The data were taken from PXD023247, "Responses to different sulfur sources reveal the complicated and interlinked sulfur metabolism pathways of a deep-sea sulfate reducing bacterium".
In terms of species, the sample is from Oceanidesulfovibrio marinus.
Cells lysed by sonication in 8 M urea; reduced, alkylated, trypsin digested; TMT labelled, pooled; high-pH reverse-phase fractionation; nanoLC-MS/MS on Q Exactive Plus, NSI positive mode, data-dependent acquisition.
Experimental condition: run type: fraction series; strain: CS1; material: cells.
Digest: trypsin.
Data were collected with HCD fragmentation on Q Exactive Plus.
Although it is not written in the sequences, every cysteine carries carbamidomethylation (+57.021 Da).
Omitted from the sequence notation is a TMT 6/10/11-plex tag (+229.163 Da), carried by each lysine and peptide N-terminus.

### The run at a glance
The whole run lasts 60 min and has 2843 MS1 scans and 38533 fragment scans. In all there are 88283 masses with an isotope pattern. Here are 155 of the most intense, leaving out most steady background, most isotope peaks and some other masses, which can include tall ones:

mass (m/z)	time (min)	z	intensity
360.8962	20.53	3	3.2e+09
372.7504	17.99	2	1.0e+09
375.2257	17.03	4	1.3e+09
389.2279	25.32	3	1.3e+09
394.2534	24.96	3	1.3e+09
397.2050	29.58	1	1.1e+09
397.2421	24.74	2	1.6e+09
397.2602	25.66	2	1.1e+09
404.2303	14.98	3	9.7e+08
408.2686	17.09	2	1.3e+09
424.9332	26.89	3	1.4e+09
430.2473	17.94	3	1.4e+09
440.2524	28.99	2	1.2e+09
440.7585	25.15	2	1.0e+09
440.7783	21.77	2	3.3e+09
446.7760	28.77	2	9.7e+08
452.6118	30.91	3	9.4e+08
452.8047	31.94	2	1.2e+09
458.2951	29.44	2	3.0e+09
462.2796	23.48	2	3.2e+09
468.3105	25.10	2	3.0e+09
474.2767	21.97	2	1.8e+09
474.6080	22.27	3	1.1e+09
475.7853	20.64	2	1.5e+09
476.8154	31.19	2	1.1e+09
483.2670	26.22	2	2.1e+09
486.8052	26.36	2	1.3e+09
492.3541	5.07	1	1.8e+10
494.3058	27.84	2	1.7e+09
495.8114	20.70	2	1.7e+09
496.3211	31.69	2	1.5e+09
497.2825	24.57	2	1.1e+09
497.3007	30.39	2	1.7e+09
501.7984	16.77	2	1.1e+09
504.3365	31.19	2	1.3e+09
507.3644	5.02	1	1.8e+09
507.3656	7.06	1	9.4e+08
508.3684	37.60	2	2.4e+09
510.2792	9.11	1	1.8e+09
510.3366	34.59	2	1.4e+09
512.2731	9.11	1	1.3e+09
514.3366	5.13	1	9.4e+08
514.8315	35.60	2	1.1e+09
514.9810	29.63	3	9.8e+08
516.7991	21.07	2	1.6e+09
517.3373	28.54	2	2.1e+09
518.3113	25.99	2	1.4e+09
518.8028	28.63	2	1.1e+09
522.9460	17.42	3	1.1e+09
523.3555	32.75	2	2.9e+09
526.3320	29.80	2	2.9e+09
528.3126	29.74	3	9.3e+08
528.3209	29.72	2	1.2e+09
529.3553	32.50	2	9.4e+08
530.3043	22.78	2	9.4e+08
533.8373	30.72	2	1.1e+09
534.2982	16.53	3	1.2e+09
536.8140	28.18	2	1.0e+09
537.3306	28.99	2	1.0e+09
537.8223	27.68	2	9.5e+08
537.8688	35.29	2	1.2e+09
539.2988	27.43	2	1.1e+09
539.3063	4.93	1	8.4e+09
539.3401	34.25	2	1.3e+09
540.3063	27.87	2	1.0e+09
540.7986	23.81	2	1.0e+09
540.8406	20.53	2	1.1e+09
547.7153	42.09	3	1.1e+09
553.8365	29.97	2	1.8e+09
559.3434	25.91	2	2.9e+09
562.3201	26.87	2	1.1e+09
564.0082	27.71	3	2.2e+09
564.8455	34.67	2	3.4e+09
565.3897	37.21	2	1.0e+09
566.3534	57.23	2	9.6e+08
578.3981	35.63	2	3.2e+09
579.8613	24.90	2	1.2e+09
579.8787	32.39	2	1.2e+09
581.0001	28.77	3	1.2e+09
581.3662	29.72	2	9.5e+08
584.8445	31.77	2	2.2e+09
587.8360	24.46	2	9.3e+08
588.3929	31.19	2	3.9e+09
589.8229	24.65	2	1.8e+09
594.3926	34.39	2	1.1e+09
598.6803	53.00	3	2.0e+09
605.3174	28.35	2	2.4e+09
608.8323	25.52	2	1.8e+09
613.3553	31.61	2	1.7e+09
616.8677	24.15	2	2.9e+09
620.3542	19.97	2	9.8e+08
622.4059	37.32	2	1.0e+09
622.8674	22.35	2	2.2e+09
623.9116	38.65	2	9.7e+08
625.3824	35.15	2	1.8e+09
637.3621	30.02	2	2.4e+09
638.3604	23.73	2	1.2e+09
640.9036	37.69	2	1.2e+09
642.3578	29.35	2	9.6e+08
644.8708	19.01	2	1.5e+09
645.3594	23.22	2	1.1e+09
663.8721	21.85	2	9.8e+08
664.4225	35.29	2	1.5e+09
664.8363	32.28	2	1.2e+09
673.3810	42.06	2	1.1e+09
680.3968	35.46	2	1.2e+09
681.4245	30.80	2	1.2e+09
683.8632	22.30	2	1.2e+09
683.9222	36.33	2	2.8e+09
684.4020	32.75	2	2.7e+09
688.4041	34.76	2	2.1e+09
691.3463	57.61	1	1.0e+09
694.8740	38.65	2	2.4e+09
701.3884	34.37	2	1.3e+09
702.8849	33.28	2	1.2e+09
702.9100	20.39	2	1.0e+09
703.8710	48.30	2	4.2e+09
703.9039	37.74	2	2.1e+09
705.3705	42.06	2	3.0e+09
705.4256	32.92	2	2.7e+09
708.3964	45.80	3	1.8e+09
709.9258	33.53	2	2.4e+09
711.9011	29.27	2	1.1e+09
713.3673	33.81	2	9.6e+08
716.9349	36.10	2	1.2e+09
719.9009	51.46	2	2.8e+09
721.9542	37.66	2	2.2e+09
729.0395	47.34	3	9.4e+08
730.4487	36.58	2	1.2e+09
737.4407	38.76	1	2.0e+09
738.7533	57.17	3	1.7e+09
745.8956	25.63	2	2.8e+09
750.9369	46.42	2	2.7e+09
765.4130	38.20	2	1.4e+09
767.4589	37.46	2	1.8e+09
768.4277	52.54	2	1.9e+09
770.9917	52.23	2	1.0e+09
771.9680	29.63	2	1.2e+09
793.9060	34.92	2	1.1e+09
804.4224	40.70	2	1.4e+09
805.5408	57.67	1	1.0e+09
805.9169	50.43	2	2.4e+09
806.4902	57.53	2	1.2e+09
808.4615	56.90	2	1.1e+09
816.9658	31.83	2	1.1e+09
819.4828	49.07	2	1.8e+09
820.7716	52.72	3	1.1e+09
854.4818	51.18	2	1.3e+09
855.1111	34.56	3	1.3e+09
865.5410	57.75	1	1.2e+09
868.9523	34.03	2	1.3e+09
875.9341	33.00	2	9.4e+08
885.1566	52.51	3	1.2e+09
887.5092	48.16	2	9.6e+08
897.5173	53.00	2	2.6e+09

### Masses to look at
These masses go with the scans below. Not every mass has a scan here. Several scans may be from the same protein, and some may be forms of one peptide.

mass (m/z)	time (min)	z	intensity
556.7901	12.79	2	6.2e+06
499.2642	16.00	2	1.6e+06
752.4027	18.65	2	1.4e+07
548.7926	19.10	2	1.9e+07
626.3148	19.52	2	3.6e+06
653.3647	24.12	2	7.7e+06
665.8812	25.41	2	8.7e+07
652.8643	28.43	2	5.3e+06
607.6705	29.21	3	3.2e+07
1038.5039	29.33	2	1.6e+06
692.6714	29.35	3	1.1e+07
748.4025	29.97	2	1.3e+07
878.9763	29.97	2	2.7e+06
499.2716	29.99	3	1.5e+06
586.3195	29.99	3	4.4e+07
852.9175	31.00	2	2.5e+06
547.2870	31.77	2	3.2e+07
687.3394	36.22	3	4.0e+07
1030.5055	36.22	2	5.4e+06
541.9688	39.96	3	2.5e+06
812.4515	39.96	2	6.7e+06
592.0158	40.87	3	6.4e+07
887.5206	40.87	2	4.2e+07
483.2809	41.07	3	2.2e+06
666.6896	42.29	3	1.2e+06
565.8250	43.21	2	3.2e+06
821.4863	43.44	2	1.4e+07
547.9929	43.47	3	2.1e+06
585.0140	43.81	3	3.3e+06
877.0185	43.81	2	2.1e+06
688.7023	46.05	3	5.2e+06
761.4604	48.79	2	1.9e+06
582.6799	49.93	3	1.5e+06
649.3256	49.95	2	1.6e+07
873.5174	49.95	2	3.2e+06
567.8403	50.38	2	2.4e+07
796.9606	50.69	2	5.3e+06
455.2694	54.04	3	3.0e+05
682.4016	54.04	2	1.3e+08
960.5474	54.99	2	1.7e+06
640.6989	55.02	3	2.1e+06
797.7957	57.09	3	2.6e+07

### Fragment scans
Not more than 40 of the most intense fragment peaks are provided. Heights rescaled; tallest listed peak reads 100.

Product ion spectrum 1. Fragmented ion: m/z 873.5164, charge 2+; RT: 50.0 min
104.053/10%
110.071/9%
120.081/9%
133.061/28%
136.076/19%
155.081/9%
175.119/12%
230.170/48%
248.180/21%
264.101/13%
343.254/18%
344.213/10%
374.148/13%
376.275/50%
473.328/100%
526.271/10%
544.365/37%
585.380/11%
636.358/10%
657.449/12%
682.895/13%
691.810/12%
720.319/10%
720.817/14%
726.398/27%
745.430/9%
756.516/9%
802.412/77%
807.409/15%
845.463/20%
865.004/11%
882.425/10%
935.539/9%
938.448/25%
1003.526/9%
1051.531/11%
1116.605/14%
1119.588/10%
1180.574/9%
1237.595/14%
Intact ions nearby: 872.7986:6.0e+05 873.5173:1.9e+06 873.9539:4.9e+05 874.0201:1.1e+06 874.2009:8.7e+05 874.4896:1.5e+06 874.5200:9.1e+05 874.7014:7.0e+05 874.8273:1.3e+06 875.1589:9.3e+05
Interpreted peaks: immonium M 104.053; tag ion 230.170; b1 343.254; y1 376.275; b3 585.380; y3 636.358; precursor-NH3^2+ 865.004
Possible identities:
- ILELNNAIMEK	90%
Source protein: PEP-utilising enzyme mobile domain-containing protein (E8L03_12535, A0ABX6NHH4)

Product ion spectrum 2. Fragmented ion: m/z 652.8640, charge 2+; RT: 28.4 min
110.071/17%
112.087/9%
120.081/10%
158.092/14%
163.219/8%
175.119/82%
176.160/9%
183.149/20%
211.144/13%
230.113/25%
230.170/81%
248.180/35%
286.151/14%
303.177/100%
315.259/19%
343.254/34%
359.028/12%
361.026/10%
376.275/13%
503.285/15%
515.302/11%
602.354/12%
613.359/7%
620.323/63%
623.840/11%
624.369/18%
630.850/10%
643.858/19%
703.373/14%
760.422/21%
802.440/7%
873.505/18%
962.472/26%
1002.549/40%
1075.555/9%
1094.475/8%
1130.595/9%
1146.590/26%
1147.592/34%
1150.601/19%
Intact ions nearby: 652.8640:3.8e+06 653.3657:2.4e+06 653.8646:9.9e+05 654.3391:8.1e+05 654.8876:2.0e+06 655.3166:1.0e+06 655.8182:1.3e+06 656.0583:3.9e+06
Interpreted peaks: immonium R-NH3 112.087; y1-NH3 158.092; y1 175.119; tag ion 230.170; y2-NH3 286.151; y2 303.177; a1 315.259; b1 343.254; b2 503.285; b3 602.354; precursor-H2O^2+ 643.858; y6 703.373; b5 760.422; y7 802.440; b6 873.505; y8 962.472; b7 1002.549
Possible identities:
- LCVGTIEQR	99%
Source protein: NADH-quinone oxidoreductase subunit L (E8L03_00070, A0ABX6NB69)

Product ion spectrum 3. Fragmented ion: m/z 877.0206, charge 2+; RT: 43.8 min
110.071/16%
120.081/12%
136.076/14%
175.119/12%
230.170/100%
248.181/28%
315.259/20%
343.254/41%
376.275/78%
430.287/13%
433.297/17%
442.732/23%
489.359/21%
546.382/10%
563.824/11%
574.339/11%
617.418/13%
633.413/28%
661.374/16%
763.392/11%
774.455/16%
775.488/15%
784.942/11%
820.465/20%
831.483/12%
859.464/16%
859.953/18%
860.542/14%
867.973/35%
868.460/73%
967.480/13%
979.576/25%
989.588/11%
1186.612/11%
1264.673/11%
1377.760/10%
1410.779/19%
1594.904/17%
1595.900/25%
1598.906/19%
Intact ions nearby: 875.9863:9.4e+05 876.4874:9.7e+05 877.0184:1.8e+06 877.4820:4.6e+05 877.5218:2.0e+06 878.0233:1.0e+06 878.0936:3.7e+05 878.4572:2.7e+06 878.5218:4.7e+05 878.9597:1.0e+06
Interpreted peaks: immonium F 120.081; tag ion 230.170; a1 315.259; b1 343.254; y1 376.275; b2 430.287; y2 489.359; b4 574.339; y3 617.418; b5 661.374; b6 774.455; y5 775.488; b7 831.483; y7 979.576; b11 1264.673; b12 1377.760; y12 1410.779
Possible identities:
- LSGSSLGFSAQLK	99%
Source protein: ATP-dependent Clp protease ATP-binding subunit ClpX (clpX, A0A6P1ZF81)

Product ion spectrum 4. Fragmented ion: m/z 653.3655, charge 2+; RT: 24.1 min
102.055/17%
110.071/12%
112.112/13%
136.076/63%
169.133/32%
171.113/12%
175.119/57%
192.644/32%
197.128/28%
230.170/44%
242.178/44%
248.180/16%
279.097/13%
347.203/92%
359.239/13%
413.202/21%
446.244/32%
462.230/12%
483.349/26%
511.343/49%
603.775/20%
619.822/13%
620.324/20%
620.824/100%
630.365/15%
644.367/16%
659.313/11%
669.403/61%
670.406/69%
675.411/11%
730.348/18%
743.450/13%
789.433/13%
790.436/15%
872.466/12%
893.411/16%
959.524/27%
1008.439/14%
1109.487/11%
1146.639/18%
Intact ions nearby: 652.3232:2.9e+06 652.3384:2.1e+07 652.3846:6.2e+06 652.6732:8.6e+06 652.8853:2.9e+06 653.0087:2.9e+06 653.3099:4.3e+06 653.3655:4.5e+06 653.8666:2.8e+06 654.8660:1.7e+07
Interpreted peaks: y1 175.119; tag ion 230.170; y3 347.203; b2 446.244; y4 462.230; b4 630.365; b5 743.450; b7 959.524
Possible identities:
- TDIAITN(deam)ATR	99%
Source protein: NADH-quinone oxidoreductase subunit L (E8L03_00070, A0ABX6NB69)

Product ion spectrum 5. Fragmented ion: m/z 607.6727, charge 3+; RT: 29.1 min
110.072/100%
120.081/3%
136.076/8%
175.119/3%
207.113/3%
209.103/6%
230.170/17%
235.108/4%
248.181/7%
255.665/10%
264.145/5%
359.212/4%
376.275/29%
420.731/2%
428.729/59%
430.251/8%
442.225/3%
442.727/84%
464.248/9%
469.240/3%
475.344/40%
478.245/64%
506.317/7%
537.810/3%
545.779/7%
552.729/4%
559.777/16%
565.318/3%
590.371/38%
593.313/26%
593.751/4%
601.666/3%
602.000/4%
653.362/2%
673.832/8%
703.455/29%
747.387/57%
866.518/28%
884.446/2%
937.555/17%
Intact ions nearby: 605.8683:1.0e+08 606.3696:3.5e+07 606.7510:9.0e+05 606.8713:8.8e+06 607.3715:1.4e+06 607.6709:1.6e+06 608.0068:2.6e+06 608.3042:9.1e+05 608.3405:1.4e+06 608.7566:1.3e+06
Interpreted peaks: immonium H 110.072; immonium Y 136.076; int AY-CO 207.113; int HA 209.103; tag ion 230.170; int AY 235.108; b1 359.212; y1 376.275; b2 430.251; b6^2+ 442.727; b7-H2O^2+ 469.240; y2 475.344; b7^2+ 478.245; y7^2+ 537.810; b8^2+ 559.777; a3 565.318; y3 590.371; b3 593.313; precursor-H2O^3+ 601.666; precursor-NH3^3+ 602.000; b10^2+ 673.832; y4 703.455; b5 747.387; y5 866.518; b6 884.446; y6 937.555
Possible identities:
- EAYPGHAYLDVK	99%
Source protein: Glutaredoxin (DQK91_04495, A0A6P1ZNN6)

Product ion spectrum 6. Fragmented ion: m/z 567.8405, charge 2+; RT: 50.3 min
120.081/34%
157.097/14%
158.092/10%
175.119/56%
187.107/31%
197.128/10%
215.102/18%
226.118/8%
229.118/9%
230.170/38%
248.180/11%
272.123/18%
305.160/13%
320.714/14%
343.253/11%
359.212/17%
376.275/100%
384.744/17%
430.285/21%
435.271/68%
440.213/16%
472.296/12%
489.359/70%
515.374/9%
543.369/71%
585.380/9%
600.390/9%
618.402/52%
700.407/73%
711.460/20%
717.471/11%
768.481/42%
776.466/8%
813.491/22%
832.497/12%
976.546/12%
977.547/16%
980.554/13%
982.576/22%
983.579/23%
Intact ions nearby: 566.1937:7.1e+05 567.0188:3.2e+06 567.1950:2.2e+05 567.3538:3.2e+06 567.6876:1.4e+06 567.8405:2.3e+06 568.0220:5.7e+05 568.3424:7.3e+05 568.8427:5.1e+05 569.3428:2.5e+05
Interpreted peaks: immonium F 120.081; y1-NH3 158.092; y1 175.119; tag ion 230.170; y2-NH3 305.160; b1 359.212; y3 435.271; b2 472.296; b3 585.380; b4 700.407; y6 776.466; b5 813.491
Possible identities:
- EIIDLFR	99%
Source protein: PD-(D/E)XK nuclease family protein (E8L03_05775, A0ABX6NFE1)
Looks chimeric with: LSLPAGVDVEIK (3+), giving y1 376.275; b2 430.285; y2 489.359; b3 543.369; y3 618.402; b5 711.460; y4 717.471; b6 768.481; y5 832.497; b8 982.576

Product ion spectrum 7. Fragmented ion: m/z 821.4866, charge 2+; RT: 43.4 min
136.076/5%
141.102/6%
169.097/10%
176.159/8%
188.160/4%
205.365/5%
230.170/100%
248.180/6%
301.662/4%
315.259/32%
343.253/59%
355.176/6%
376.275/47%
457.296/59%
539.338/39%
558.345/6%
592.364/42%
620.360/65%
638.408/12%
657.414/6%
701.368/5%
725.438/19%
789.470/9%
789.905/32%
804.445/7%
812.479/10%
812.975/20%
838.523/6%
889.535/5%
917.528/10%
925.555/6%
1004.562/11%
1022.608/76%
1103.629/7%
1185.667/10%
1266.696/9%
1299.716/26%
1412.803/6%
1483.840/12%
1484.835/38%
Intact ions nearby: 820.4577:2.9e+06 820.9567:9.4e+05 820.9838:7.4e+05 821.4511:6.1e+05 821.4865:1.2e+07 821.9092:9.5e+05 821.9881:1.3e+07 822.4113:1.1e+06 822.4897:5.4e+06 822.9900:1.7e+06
Interpreted peaks: immonium Y 136.076; tag ion 230.170; a1 315.259; b1 343.253; y1 376.275; b2 457.296; y2 539.338; a3 592.364; b3 620.360; y3 638.408; y4 725.438; b5 804.445; precursor-H2O^2+ 812.479; precursor-NH3^2+ 812.975; y5 838.523; a6 889.535; b6 917.528; y6 925.555; b7 1004.562; y7 1022.608; b8 1103.629; y8 1185.667; b9 1266.696; y9 1299.716
Possible identities:
- INYPSLSVYK	99%
Source protein: ABC transporter (DQK91_16805, A0A6P1ZCE5)

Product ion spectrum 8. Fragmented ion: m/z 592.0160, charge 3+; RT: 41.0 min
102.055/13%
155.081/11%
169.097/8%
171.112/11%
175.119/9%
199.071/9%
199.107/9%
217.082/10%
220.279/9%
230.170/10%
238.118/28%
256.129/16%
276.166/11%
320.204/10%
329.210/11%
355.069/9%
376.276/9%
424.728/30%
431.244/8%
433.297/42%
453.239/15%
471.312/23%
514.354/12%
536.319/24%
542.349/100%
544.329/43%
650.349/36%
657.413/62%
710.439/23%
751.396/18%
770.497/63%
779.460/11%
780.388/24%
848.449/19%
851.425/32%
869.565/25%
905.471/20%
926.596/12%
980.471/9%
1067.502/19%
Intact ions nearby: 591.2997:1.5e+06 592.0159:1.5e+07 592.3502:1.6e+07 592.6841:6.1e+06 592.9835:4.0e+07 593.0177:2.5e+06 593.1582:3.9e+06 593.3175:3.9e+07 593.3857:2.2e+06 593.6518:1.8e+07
Interpreted peaks: int GP 155.081; int PT-CO 171.112; int PT 199.107; tag ion 230.170; int GPT-H2O 238.118; int GPT 256.129; y1 376.276; y6^2+ 424.728; b2 431.244; y2 433.297; y7^2+ 453.239; b3 544.329; y4 650.349; b4 657.413; y5 751.396; b5 770.497; y6 848.449; b6 869.565; y7 905.471
Possible identities:
- SNILLVGPTGCGK	99%
Source protein: ATP-dependent Clp protease ATP-binding subunit ClpX (clpX, A0A6P1ZF81)
Looks chimeric with: ALGAPASEAEDFITR (3+), giving y1 175.119; y2 276.166; b3 471.312; y4 536.319; b4 542.349; b6 710.439; y6 780.388; y7 851.425; y8 980.471; y9 1067.502

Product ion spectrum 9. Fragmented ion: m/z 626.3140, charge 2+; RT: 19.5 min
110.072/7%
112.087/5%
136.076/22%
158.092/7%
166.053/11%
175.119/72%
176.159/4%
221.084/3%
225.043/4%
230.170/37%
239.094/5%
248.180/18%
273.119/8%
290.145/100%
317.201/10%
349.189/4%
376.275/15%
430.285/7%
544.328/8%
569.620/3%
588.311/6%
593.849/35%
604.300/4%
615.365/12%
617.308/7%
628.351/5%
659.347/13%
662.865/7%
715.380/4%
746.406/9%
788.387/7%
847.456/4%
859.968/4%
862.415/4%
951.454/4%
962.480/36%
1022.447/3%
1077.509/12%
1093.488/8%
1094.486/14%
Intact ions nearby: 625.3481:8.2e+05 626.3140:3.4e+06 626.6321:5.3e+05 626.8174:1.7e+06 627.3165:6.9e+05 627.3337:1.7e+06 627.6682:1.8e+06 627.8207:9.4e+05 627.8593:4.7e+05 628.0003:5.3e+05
Interpreted peaks: immonium R-NH3 112.087; y1-NH3 158.092; y1 175.119; tag ion 230.170; y2-NH3 273.119; y2 290.145; b1 317.201; b2 430.285; b3 544.328; b4 615.365; precursor-H2O^2+ 617.308; b5 746.406; b6 847.456; b7 962.480; b8 1077.509
Possible identities:
- SLNAMTDDR	99%
Source protein: PEP-utilising enzyme mobile domain-containing protein (E8L03_12535, A0ABX6NHH4)

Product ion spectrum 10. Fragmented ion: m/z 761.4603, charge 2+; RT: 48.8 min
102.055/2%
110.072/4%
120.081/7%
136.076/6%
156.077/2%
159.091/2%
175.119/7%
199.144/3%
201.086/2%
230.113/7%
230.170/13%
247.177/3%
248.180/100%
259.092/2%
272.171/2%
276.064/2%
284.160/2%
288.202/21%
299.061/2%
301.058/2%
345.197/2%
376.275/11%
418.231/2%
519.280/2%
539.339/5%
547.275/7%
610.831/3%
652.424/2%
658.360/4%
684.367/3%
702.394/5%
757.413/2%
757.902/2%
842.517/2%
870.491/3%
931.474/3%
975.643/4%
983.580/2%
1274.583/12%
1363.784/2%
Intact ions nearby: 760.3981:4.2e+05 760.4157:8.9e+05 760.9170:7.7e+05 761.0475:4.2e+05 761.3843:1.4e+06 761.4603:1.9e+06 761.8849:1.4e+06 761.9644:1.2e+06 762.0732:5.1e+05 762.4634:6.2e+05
Interpreted peaks: immonium E 102.055; immonium Y 136.076; tag ion 230.170; y1 376.275; b2 418.231; a3 519.280; y2 539.339; b3 547.275; y3 652.424; b5 757.413; b6 870.491; y6 975.643; b7 983.580
Possible identities:
- GMEPLLIYK	99%
Source protein: ATP-dependent Clp protease ATP-binding subunit ClpX (clpX, A0A6P1ZF81)

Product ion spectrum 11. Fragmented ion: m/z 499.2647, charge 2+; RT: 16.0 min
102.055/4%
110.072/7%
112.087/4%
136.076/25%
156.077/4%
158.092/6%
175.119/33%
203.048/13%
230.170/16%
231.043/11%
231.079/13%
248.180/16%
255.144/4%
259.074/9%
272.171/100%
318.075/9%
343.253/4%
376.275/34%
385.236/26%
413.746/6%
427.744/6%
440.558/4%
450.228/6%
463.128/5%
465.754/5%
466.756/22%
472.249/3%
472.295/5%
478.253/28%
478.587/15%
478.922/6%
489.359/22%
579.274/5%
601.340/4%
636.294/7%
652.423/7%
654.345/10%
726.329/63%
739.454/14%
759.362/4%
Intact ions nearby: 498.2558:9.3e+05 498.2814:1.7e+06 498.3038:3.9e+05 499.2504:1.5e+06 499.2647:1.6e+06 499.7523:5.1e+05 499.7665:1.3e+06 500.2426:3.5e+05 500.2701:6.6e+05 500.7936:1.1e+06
Interpreted peaks: no ion series assigned
Possible identities: unassigned

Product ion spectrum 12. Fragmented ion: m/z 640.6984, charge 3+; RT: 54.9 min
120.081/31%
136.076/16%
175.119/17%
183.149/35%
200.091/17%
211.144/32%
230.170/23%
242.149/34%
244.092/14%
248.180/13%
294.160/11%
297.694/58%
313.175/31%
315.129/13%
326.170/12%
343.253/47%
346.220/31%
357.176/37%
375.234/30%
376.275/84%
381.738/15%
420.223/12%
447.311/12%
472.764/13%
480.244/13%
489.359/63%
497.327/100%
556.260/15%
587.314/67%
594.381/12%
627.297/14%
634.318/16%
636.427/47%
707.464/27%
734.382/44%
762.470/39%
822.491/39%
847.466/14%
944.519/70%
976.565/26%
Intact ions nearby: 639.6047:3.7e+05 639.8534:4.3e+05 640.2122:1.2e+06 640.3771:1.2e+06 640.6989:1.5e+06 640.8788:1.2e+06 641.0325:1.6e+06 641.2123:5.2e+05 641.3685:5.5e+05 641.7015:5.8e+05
Interpreted peaks: immonium F 120.081; y1 175.119; int PL-CO 183.149; int PL 211.144; tag ion 230.170; y5^2+ 294.160; int DPL 326.170; b1 343.253; y3 375.234; int PGPPA 420.223; y8^2+ 472.764; int PPAVD 480.244; b3 497.327; y5 587.314; b4 594.381; y6 734.382; b6 762.470; y7 847.466; y8 944.519; b8 976.565
Possible identities:
- LPGPPAVDPLFPDSLR	99%
Source protein: PD-(D/E)XK nuclease family protein (E8L03_05775, A0ABX6NFE1)

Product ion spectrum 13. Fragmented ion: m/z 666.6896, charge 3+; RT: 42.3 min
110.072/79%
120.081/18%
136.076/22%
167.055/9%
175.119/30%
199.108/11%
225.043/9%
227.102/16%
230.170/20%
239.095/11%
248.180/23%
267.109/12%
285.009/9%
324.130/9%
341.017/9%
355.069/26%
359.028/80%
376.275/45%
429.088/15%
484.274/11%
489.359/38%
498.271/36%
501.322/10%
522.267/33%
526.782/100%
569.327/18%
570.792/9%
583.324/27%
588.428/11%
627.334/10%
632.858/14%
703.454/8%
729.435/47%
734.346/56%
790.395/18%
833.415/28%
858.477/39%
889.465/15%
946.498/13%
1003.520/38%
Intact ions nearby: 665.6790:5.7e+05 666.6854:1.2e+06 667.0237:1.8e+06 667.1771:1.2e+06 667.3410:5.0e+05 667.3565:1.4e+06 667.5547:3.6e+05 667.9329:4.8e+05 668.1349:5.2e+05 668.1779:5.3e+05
Interpreted peaks: immonium H 110.072; immonium F 120.081; y1 175.119; tag ion 230.170; int EH 267.109; int EHG 324.130; b7^2+ 498.271; b3 501.322; y4 522.267; b8^2+ 526.782; y10^2+ 570.792; b9^2+ 583.324; b10^2+ 632.858; b5 729.435; y6 734.346; y7 833.415; b6 858.477; y8 946.498; y9 1003.520
Possible identities:
- GLTIDEHGIVPDAFER	99%
Source protein: PLP-dependent aminotransferase family protein (DQK91_04450, A0A6P1ZLC9)

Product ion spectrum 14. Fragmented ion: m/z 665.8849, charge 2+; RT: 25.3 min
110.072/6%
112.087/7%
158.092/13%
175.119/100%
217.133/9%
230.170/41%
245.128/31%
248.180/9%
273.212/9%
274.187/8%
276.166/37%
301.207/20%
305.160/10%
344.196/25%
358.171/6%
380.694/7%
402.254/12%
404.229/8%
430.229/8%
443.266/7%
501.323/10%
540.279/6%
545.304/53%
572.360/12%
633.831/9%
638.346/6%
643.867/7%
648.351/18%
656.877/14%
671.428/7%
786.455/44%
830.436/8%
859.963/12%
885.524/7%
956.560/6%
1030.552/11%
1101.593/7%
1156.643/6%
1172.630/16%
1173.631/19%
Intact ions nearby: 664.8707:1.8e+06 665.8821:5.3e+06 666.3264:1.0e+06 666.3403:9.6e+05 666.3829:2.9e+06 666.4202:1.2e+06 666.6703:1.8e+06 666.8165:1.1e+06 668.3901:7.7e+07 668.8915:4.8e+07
Interpreted peaks: immonium R-NH3 112.087; y1-NH3 158.092; y1 175.119; tag ion 230.170; a1 273.212; b1 301.207; y3-NH3 358.171; b2 402.254; b3 501.323; y5 545.304; b4 572.360; precursor-H2O^2+ 656.877; b5 671.428; b6 786.455; y8 830.436; b7 885.524; b8 956.560; y10 1030.552; b10 1156.643
Possible identities:
- ATVAVDVAAER	90%
Source protein: Precorrin-8X methylmutase (E8L03_10355, A0ABX6NFD0)

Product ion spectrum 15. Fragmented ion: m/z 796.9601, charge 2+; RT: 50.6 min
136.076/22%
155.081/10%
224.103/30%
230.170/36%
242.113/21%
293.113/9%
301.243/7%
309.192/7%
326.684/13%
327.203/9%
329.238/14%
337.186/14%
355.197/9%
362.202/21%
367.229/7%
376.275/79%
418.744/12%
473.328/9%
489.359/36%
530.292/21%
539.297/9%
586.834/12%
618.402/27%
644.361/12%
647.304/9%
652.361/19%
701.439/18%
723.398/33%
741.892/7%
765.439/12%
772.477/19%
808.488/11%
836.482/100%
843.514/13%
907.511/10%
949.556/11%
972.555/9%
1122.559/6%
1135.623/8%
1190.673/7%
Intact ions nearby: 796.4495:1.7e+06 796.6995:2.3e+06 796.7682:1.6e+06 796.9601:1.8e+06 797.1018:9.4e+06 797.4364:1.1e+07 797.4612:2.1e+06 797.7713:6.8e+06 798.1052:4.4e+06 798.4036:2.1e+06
Interpreted peaks: tag ion 230.170; a1 301.243; b1 329.238; y4-H2O^2+ 367.229; y1 376.275; b3 644.361; b4-H2O 723.398; y6 949.556
Possible identities:
- VWEPTLFDK	90%
Source protein: Phosphoenolpyruvate carboxykinase (ATP) (E8L03_05660, A0ABX6NCW6)
Looks chimeric with: HGIDALPGSLYEAAM(ox)ELK (3+), giving y2 489.359; y3 618.402; b4 652.361; y4 765.439; b6 836.482; y6 907.511; b10 1190.673

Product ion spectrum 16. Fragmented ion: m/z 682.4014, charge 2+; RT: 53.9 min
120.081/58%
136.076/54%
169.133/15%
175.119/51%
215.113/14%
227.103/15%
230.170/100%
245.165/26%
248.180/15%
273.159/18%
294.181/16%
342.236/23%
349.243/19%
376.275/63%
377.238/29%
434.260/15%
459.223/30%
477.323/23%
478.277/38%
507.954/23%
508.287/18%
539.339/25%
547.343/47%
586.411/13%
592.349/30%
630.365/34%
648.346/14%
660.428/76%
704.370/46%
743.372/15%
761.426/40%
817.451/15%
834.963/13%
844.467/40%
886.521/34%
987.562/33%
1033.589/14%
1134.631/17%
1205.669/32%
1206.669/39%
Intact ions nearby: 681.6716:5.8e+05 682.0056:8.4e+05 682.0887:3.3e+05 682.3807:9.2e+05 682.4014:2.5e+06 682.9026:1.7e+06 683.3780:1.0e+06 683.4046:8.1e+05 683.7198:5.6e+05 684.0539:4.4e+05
Interpreted peaks: immonium F 120.081; y1 175.119; y2-NH3 215.113; tag ion 230.170; a1 349.243; b1 377.238; b2 434.260; y4 478.277; b3 547.343; b4 660.428; y6 704.370; y7 817.451; b6 886.521; y9 987.562; b7 1033.589
Possible identities:
- FGLIPEFVGR	99%
Source protein: ATP-dependent Clp protease ATP-binding subunit ClpX (clpX, A0A6P1ZF81)

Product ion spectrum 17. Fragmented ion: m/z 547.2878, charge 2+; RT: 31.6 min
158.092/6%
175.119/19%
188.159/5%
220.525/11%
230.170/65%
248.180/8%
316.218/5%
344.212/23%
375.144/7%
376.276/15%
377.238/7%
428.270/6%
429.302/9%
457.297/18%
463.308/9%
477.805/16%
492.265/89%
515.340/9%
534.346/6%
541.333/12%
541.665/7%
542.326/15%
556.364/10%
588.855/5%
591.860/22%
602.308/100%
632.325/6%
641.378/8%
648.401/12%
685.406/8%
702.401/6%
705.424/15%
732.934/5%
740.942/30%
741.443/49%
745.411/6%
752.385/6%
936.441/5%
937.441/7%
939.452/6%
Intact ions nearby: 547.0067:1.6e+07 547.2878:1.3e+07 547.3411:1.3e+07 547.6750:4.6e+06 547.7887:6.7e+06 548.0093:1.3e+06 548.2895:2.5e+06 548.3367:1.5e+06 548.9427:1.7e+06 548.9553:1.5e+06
Interpreted peaks: y1-NH3 158.092; y1 175.119; tag ion 230.170; y3-NH3 375.144; b1 377.238; b2 492.265; y5 602.308; b4 702.401
Possible identities:
- FDPLGCR	95%
Source protein: Precorrin-8X methylmutase (E8L03_10355, A0ABX6NFD0)

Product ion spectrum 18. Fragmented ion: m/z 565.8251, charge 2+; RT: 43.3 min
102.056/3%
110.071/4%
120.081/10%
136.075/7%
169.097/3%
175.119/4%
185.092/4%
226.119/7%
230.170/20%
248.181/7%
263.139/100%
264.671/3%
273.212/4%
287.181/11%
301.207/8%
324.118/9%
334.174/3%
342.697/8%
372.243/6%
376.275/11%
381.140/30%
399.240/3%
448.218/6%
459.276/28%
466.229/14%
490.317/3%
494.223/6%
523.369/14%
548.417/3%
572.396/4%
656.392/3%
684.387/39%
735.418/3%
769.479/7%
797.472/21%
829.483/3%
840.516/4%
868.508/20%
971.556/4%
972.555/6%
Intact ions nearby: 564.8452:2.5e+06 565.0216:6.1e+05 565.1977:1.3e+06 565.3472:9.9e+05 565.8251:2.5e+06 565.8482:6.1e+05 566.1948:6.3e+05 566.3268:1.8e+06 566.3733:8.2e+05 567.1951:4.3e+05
Interpreted peaks: immonium F 120.081; int AP 169.097; int SP 185.092; int PQ 226.119; tag ion 230.170; y2 263.139; a1 273.212; b1 301.207; y3 334.174; b2 372.243; b3 459.276; a5 656.392; b5 684.387; a6 769.479; b6 797.472; a7 840.516; b7 868.508
Possible identities:
- AASPQLAPF	99%
Source protein: PEP-utilising enzyme mobile domain-containing protein (E8L03_12535, A0ABX6NHH4)

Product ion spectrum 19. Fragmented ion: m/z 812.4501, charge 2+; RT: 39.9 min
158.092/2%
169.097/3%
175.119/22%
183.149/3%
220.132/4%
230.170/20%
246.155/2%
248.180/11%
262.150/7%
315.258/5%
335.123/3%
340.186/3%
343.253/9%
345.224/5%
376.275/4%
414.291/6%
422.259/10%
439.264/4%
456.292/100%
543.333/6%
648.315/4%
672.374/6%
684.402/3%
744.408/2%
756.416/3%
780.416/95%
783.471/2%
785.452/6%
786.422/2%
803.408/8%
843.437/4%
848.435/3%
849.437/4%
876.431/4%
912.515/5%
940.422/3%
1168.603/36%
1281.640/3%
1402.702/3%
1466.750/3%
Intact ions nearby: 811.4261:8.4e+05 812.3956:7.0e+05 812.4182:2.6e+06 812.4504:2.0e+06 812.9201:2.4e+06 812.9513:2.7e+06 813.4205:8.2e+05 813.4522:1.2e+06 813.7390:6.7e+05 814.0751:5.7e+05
Interpreted peaks: y1-NH3 158.092; y1 175.119; tag ion 230.170; y2 246.155; a1 315.258; b1 343.253; b2 414.291; y4-NH3 439.264; y4 456.292; b3 543.333; b4 672.374; y6 684.402; b6 786.422; b7 843.437; b10 1168.603; y13 1281.640
Possible identities:
- LAEEGGGPLDPLAR	99%
Source protein: PD-(D/E)XK nuclease family protein (E8L03_05775, A0ABX6NFE1)
Looks chimeric with: GYM(ox)DEVPLEAVR (2+), giving y3 345.224; y7 783.471; y8 912.515; b6 940.422

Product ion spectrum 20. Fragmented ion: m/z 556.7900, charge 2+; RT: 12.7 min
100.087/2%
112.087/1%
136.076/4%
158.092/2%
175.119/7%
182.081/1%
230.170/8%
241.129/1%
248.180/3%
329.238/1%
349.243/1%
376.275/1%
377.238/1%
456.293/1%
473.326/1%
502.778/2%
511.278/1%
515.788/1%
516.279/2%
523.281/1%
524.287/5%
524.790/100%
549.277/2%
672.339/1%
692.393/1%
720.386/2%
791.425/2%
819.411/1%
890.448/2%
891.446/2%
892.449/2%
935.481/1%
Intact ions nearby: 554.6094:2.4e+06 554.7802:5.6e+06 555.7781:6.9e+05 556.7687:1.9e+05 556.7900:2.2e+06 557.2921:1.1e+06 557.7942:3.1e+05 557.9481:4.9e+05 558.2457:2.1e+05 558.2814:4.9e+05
Interpreted peaks: immonium R-NH3 112.087; y1-NH3 158.092; y1 175.119; tag ion 230.170; a1 349.243; b1 377.238; precursor-CH4SO^2+ 524.790; y6-CH4SO 672.339; a4 692.393; b4 720.386; b5 791.425
Possible identities:
- FTQNAM(ox)R	90%
Source protein: ATP-dependent Clp protease ATP-binding subunit ClpX (clpX, A0A6P1ZF81)

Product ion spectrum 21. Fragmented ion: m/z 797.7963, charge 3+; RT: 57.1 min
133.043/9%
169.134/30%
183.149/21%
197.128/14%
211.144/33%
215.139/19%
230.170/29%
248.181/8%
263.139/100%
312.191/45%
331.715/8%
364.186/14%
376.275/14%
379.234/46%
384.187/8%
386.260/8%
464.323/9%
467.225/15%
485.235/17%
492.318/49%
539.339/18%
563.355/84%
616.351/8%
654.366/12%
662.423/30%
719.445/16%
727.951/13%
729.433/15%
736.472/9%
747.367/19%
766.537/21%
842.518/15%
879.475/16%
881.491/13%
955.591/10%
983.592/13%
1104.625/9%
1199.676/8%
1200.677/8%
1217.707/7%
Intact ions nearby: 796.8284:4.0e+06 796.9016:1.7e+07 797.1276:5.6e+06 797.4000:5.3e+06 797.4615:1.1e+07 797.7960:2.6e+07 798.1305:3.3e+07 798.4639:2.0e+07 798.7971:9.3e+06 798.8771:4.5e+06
Interpreted peaks: tag ion 230.170; y1 376.275; y2 539.339; b4 616.351; y3 654.366; b5 729.433; b6 842.518; y5 881.491; b9 1199.676; b9 iso1 1200.677
Possible identities:
- DTGLLLLDEPLVNLDYK with an M+2 precursor	90%
Source protein: ABC transporter (DQK91_16805, A0A6P1ZCE5)

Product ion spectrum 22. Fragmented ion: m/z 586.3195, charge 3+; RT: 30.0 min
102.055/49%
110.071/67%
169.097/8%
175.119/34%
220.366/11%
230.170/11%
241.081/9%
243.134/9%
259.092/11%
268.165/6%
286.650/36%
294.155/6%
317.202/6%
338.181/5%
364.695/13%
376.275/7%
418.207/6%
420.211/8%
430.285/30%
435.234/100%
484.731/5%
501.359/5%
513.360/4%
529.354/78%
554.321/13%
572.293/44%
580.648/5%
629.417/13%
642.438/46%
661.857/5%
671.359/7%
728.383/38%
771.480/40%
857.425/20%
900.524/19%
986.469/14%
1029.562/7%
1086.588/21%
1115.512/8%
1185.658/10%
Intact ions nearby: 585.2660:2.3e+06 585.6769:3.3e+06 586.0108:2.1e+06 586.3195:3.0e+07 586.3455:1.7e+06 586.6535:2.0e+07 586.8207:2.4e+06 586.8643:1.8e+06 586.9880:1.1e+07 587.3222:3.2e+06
Interpreted peaks: immonium E 102.055; immonium H 110.071; y1 175.119; tag ion 230.170; int EE-H2O 241.081; int LE 243.134; int EE 259.092; y4^2+ 286.650; int GVH 294.155; b1 317.202; y2 338.181; y6^2+ 364.695; y3-NH3 418.207; y7-H2O^2+ 420.211; b2 430.285; y3 435.234; y8-H2O^2+ 484.731; a3 501.359; b3 529.354; y4 572.293; precursor-NH3^3+ 580.648; b4 642.438; b10^2+ 661.857; y5 671.359; y6 728.383; b5 771.480; y7 857.425; b6 900.524; y8 986.469; b7 1029.562; b8 1086.588; y9 1115.512; b9 1185.658
Possible identities:
- SLVLEEEGVHPYR	99%
Source protein: ABC transporter (DQK91_16805, A0A6P1ZCE5)

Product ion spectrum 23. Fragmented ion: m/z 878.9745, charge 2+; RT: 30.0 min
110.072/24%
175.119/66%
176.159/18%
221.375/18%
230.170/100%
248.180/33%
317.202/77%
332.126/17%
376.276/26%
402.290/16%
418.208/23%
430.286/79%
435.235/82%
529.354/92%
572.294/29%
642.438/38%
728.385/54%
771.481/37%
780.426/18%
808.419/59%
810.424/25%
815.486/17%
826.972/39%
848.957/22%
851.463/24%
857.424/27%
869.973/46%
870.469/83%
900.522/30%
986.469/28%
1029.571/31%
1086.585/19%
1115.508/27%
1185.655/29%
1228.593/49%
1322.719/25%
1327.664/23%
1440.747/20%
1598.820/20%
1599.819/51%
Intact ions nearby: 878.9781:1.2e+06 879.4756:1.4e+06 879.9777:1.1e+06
Same neutral mass as scan 22, in a different charge state and at about the same time. The peaks in common include that scan's b9, y1, y3, y4, y6, y7, y8 and y9.
Interpreted peaks: immonium H 110.072; y1 175.119; tag ion 230.170; b1 317.202; a2 402.290; y3-NH3 418.208; b2 430.286; y3 435.235; b3 529.354; y4 572.294; b4 642.438; y6 728.385; b5 771.481; y7 857.424; precursor-H2O^2+ 869.973; precursor-NH3^2+ 870.469; b6 900.522; y8 986.469; b7 1029.571; b8 1086.585; y9 1115.508; b9 1185.655; y10 1228.593; b10 1322.719; y11 1327.664; y12 1440.747
Possible identities:
- SLVLEEEGVHPYR	99%
Source protein: ABC transporter (DQK91_16805, A0A6P1ZCE5)

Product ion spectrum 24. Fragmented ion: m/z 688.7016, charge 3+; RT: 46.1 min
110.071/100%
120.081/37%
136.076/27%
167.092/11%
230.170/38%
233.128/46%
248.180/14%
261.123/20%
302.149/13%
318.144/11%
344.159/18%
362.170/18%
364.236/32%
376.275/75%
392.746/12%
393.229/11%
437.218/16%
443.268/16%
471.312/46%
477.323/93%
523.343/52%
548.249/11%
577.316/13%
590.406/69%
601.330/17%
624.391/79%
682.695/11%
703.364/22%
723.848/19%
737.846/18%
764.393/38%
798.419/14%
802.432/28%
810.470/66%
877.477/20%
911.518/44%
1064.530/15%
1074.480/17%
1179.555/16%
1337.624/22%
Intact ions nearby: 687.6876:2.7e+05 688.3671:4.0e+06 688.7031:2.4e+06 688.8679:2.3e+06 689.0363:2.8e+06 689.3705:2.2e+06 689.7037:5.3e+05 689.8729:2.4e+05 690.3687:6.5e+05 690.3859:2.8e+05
Interpreted peaks: immonium H 110.071; immonium F 120.081; immonium Y 136.076; tag ion 230.170; int VFD 362.170; y4^2+ 364.236; y1 376.275; y5^2+ 392.746; b1 393.229; y6^2+ 443.268; y2 477.323; y3 590.406; precursor-H2O^3+ 682.695; b3 703.364; b10^2+ 737.846; b4 802.432; b6 1064.530; b7 1179.555; b9 1337.624
Possible identities:
- YFYVFDDTGHLTK	99%
Source protein: ABC transporter (DQK91_16805, A0A6P1ZCE5)
Looks chimeric with: QIPDDM(ox)ELIYVETPR (3+), giving b2 471.312; y5 601.330; y6 764.393; b5 798.419; y7 877.477

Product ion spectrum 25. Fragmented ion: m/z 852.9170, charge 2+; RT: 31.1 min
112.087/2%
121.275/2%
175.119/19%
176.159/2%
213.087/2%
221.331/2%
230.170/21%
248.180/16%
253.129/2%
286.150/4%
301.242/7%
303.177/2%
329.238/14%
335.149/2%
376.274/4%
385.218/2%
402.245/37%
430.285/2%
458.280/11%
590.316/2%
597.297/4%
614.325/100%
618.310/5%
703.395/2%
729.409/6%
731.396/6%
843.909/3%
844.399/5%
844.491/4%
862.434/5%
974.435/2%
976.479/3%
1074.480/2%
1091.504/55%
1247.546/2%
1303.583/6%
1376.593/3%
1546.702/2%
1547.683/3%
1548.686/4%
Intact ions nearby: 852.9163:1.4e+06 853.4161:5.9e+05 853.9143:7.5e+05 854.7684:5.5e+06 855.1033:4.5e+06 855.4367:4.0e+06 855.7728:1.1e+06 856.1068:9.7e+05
Interpreted peaks: immonium R-NH3 112.087; y1 175.119; int DP 213.087; tag ion 230.170; y2-NH3 286.150; a1 301.242; y2 303.177; b1 329.238; y3-NH3 385.218; y3 402.245; a2 430.285; b2 458.280; a3 590.316; y5-NH3 597.297; y5 614.325; b3 618.310; a4 703.395; b4 731.396; precursor-H2O^2+ 843.909; precursor-NH3^2+ 844.399; b5 862.434; y8 974.435; b6 976.479; b7-NH3 1074.480; b7 1091.504; y10 1247.546; b9 1303.583; y11 1376.593
Possible identities:
- VECLMNDPDVQR	99%
Source protein: Precorrin-8X methylmutase (E8L03_10355, A0ABX6NFD0)

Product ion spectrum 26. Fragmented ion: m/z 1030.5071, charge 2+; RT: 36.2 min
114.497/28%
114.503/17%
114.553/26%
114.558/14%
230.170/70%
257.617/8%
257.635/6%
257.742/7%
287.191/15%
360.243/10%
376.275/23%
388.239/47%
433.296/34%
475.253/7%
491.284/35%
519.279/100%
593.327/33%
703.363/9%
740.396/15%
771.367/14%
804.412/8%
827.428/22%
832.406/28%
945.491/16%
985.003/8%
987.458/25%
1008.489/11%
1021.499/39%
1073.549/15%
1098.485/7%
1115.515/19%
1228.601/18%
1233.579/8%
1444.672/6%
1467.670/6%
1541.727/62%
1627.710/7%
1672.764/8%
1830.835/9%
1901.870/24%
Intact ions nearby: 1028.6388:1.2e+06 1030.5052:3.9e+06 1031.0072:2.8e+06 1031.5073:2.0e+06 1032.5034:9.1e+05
Interpreted peaks: tag ion 230.170; b1 287.191; a2 360.243; y1 376.275; b2 388.239; y2 433.296; a3 491.284; b3 519.279; y3 593.327; b5 703.363; y4 740.396; y11^2+ 771.367; a6 804.412; y5 827.428; b6 832.406; b7 945.491; y6 987.458; precursor-H2O^2+ 1021.499; b8 1073.549; y7-NH3 1098.485; y7 1115.515; y8 1228.601; b9 1233.579; y10 1444.672; b11 1467.670; y11 1541.727; b12 1627.710; y12 1672.764
Possible identities:
- GTMPSELQCSFCGK	99%
Source protein: ATP-dependent Clp protease ATP-binding subunit ClpX (clpX, A0A6P1ZF81)

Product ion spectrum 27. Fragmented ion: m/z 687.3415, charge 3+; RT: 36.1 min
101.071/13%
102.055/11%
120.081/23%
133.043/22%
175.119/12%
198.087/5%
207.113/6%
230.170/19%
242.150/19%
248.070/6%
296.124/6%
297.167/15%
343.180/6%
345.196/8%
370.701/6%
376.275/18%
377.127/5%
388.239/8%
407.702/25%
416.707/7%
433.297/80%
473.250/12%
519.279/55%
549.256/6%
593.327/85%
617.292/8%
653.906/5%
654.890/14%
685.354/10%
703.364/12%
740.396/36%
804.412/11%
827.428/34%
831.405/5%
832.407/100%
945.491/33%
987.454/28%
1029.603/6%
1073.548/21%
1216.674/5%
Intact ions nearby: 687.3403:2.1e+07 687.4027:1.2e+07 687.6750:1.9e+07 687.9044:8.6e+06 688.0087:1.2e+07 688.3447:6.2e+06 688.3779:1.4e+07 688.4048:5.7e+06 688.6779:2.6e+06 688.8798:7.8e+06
Same neutral mass as scan 26, at another charge and at about the same time. Recurring here: that scan's b7, b8, y1, y2, y3, y4, y5 and y6.
Interpreted peaks: immonium Q 101.071; immonium E 102.055; immonium F 120.081; immonium C(cam) 133.043; tag ion 230.170; int LQ 242.150; int CS 248.070; y3^2+ 297.167; y4^2+ 370.701; y1 376.275; b2 388.239; y2 433.297; b3 519.279; y7-H2O^2+ 549.256; y3 593.327; b5-H2O 685.354; b5 703.364; y4 740.396; a6 804.412; y5 827.428; b6 832.407; b7 945.491; y6 987.454; b8 1073.548
Possible identities:
- GTMPSELQCSFCGK	99%
Source protein: ATP-dependent Clp protease ATP-binding subunit ClpX (clpX, A0A6P1ZF81)

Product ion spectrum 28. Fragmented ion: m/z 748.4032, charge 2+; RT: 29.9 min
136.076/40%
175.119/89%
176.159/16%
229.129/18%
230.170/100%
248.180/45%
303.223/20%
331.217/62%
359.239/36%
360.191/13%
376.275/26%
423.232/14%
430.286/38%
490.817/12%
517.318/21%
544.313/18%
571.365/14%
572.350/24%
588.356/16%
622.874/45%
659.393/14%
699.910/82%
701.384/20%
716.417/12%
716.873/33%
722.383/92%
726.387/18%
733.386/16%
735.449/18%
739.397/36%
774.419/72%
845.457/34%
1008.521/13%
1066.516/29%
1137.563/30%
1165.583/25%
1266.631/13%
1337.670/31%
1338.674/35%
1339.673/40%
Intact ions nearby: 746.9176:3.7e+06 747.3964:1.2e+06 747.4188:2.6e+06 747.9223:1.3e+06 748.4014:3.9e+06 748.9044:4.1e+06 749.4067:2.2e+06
Interpreted peaks: immonium Y 136.076; y1 175.119; y2-NH3 229.129; tag ion 230.170; a1 303.223; b1 331.217; y3 359.239; b2 430.286; b3 517.318; b4 588.356; b5 659.393; y6 722.383; precursor-H2O^2+ 739.397; b6 774.419; b7 845.457; b8 1008.521; y10 1066.516; b9 1137.563; y11 1165.583
Possible identities:
- TVSAADAYELAR	99%
Source protein: Phosphoenolpyruvate carboxykinase (ATP) (E8L03_05660, A0ABX6NCW6)

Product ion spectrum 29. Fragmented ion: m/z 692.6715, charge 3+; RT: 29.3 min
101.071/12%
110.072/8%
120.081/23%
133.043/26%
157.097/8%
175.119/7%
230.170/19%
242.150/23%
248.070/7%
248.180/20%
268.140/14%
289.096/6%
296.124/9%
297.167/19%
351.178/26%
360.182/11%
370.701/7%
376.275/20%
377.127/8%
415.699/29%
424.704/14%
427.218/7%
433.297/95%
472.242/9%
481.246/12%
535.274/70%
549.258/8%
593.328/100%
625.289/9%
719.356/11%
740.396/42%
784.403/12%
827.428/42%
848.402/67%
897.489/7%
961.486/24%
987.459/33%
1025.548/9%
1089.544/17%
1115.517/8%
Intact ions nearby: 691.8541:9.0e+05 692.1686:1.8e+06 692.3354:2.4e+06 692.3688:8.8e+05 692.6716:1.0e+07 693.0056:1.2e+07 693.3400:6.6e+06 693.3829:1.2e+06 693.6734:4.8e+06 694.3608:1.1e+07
Compared with scan 27, this peptide measures about 15.99 Da heavier. Shared peaks include scan 27's y1, y2, y3, y3^2+, y4, y4^2+, y5 and y6. Moved by the same mass: scan 27's b3 to 535.274, b5 to 719.356, b6 to 848.402, b7 to 961.486, b8 to 1089.544.
Interpreted peaks: immonium Q 101.071; immonium F 120.081; immonium C(cam) 133.043; tag ion 230.170; int LQ 242.150; int CS 248.070; int QC 289.096; y3^2+ 297.167; y4^2+ 370.701; y1 376.275; int PSEL 427.218; y2 433.297; b3 535.274; y7-H2O^2+ 549.258; y3 593.328; b5 719.356; y4 740.396; b6-CH4SO 784.403; y5 827.428; b6 848.402; b7-CH4SO 897.489; b7 961.486; y6 987.459; b8-CH4SO 1025.548; b8 1089.544; y7 1115.517
Possible identities:
- GTM(ox)PSELQCSFCGK	99%
Source protein: ATP-dependent Clp protease ATP-binding subunit ClpX (clpX, A0A6P1ZF81)

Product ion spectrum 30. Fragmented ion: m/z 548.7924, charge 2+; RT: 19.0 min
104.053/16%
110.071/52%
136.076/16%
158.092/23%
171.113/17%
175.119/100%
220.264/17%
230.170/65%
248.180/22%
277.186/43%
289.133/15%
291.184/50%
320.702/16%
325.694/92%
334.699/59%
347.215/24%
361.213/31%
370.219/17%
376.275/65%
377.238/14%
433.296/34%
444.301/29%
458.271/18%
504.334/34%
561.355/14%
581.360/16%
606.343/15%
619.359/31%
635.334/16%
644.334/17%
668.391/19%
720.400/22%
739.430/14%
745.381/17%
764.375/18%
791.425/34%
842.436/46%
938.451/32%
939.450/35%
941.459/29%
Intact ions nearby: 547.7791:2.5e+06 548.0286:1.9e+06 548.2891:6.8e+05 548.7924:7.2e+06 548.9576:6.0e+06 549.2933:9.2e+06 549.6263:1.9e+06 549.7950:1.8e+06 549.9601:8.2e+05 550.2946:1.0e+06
Against scan 20, this peptide measures about 16.00 Da lighter. Shared peaks include scan 20's b1, b5 and y1.
Interpreted peaks: immonium M 104.053; y1-NH3 158.092; y1 175.119; tag ion 230.170; y2-NH3 289.133; b1 377.238; b3 606.343; b5 791.425
Possible identities:
- FTQNAMR	99%
Source protein: ATP-dependent Clp protease ATP-binding subunit ClpX (clpX, A0A6P1ZF81)

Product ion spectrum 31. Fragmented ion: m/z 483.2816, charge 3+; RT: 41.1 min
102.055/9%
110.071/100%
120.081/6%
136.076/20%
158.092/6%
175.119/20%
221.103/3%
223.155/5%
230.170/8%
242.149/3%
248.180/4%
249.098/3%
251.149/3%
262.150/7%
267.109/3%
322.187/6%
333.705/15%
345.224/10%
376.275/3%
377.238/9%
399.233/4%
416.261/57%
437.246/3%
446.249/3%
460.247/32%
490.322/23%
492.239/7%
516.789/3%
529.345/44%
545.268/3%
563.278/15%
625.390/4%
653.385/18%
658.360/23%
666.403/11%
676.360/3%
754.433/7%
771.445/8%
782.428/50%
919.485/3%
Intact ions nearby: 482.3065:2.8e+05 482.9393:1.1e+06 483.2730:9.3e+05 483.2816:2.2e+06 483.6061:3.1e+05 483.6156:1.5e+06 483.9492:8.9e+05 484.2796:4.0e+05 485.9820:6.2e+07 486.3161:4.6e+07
Interpreted peaks: immonium E 102.055; immonium H 110.071; immonium F 120.081; immonium Y 136.076; y1-NH3 158.092; y1 175.119; int HL-CO 223.155; tag ion 230.170; int LAG 242.149; int EH-H2O 249.098; int HL 251.149; int EH 267.109; int HLA 322.187; y6^2+ 333.705; y3 345.224; b1 377.238; y4-NH3 399.233; y4 416.261; b5^2+ 460.247; b2 490.322; b6^2+ 516.789; y5 529.345; a3 625.390; b3 653.385; y6 666.403; a4 754.433; b4 782.428; b5 919.485
Possible identities:
- FLYEHLAGLR	99%
Source protein: PD-(D/E)XK nuclease family protein (E8L03_05775, A0ABX6NFE1)
Looks chimeric with: ELADIIATESR (3+), giving y2 262.150; y4 492.239; y5 563.278; b4 658.360; y6 676.360; b5 771.445

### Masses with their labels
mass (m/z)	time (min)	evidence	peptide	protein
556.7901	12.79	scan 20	FTQNAM(ox)R	clpX
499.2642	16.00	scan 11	unknown	-
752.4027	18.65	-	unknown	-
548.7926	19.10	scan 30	FTQNAMR	clpX
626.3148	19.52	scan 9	SLNAMTDDR	PEP-utilising enzyme mobile domain-containing protein (A0ABX6NHH4)
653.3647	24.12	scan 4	TDIAITN(deam)ATR	NADH-quinone oxidoreductase subunit L (A0ABX6NB69)
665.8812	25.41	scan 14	ATVAVDVAAER	Precorrin-8X methylmutase (A0ABX6NFD0)
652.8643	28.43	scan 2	LCVGTIEQR	NADH-quinone oxidoreductase subunit L (A0ABX6NB69)
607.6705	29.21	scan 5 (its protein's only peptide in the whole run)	EAYPGHAYLDVK	Glutaredoxin (A0A6P1ZNN6) (rests on one peptide)
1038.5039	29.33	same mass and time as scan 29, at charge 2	GTM(ox)PSELQCSFCGK	clpX
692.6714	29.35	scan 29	GTM(ox)PSELQCSFCGK	clpX
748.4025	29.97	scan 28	TVSAADAYELAR	Phosphoenolpyruvate carboxykinase (ATP) (A0ABX6NCW6)
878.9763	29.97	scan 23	SLVLEEEGVHPYR	ABC transporter (A0A6P1ZCE5)
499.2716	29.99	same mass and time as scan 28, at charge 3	TVSAADAYELAR	Phosphoenolpyruvate carboxykinase (ATP) (A0ABX6NCW6)
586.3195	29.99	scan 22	SLVLEEEGVHPYR	ABC transporter (A0A6P1ZCE5)
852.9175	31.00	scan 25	VECLMNDPDVQR	Precorrin-8X methylmutase (A0ABX6NFD0)
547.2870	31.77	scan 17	FDPLGCR	Precorrin-8X methylmutase (A0ABX6NFD0)
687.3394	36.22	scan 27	GTMPSELQCSFCGK	clpX
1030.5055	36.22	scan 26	GTMPSELQCSFCGK	clpX
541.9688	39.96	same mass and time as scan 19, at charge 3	LAEEGGGPLDPLAR	PD-(D/E)XK nuclease family protein (A0ABX6NFE1)
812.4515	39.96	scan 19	LAEEGGGPLDPLAR	PD-(D/E)XK nuclease family protein (A0ABX6NFE1)
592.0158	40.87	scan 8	SNILLVGPTGCGK	clpX
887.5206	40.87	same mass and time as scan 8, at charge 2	SNILLVGPTGCGK	clpX
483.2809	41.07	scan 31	FLYEHLAGLR	PD-(D/E)XK nuclease family protein (A0ABX6NFE1)
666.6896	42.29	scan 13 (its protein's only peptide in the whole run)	GLTIDEHGIVPDAFER	PLP-dependent aminotransferase family protein (A0A6P1ZLC9) (rests on one peptide)
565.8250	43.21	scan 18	AASPQLAPF	PEP-utilising enzyme mobile domain-containing protein (A0ABX6NHH4)
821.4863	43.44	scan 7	INYPSLSVYK	ABC transporter (A0A6P1ZCE5)
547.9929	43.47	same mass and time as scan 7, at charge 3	INYPSLSVYK	ABC transporter (A0A6P1ZCE5)
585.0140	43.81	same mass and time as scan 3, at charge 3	LSGSSLGFSAQLK	clpX
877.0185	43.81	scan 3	LSGSSLGFSAQLK	clpX
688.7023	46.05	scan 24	YFYVFDDTGHLTK	ABC transporter (A0A6P1ZCE5)
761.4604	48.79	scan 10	GMEPLLIYK	clpX
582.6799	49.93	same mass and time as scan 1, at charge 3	ILELNNAIMEK	PEP-utilising enzyme mobile domain-containing protein (A0ABX6NHH4)
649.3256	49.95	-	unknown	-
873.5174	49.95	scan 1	ILELNNAIMEK	PEP-utilising enzyme mobile domain-containing protein (A0ABX6NHH4)
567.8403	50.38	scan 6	EIIDLFR	PD-(D/E)XK nuclease family protein (A0ABX6NFE1)
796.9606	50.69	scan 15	VWEPTLFDK	Phosphoenolpyruvate carboxykinase (ATP) (A0ABX6NCW6)
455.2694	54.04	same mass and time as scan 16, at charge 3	FGLIPEFVGR	clpX
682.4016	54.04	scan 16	FGLIPEFVGR	clpX
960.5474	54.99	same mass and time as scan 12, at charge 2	LPGPPAVDPLFPDSLR	PD-(D/E)XK nuclease family protein (A0ABX6NFE1)
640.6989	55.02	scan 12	LPGPPAVDPLFPDSLR	PD-(D/E)XK nuclease family protein (A0ABX6NFE1)
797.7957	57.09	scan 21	DTGLLLLDEPLVNLDYK with an M+2 precursor	ABC transporter (A0A6P1ZCE5)

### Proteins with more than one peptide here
- Scans 1, 9 and 18: 3 peptides of PEP-utilising enzyme mobile domain-containing protein (E8L03_12535, A0ABX6NHH4). These scans cover residues 35-45, 81-89 and 431-439 of its 794 residues.
- Scans 2 and 4: 2 peptides of NADH-quinone oxidoreductase subunit L (E8L03_00070, A0ABX6NB69). These scans cover residues 207-216 and 391-399 of its 644 residues.
- Scans 3, 8, 10, 16, 20, 26, 27, 29 and 30: 6 peptides of ATP-dependent Clp protease ATP-binding subunit ClpX (clpX, A0A6P1ZF81). These scans cover residues 5-18, 111-123, 260-272, 294-303, 346-352 and 402-410 of its 421 residues.
- Scans 6, 12, 19 and 31: 4 peptides of PD-(D/E)XK nuclease family protein (E8L03_05775, A0ABX6NFE1). These scans cover residues 109-122, 375-381, 582-597 and 721-730 of its 1012 residues.
- Scans 7, 21, 22, 23 and 24: 4 peptides of ABC transporter (DQK91_16805, A0A6P1ZCE5). These scans cover residues 85-94, 149-165, 316-328 and 341-353 of its 358 residues.
- Scans 14, 17 and 25: 3 peptides of Precorrin-8X methylmutase (E8L03_10355, A0ABX6NFD0). These scans cover residues 94-112 and 122-132 of its 227 residues.
- Scans 15 and 28: 2 peptides of Phosphoenolpyruvate carboxykinase (ATP) (E8L03_05660, A0ABX6NCW6). These scans cover residues 35-46 and 313-321 of its 576 residues.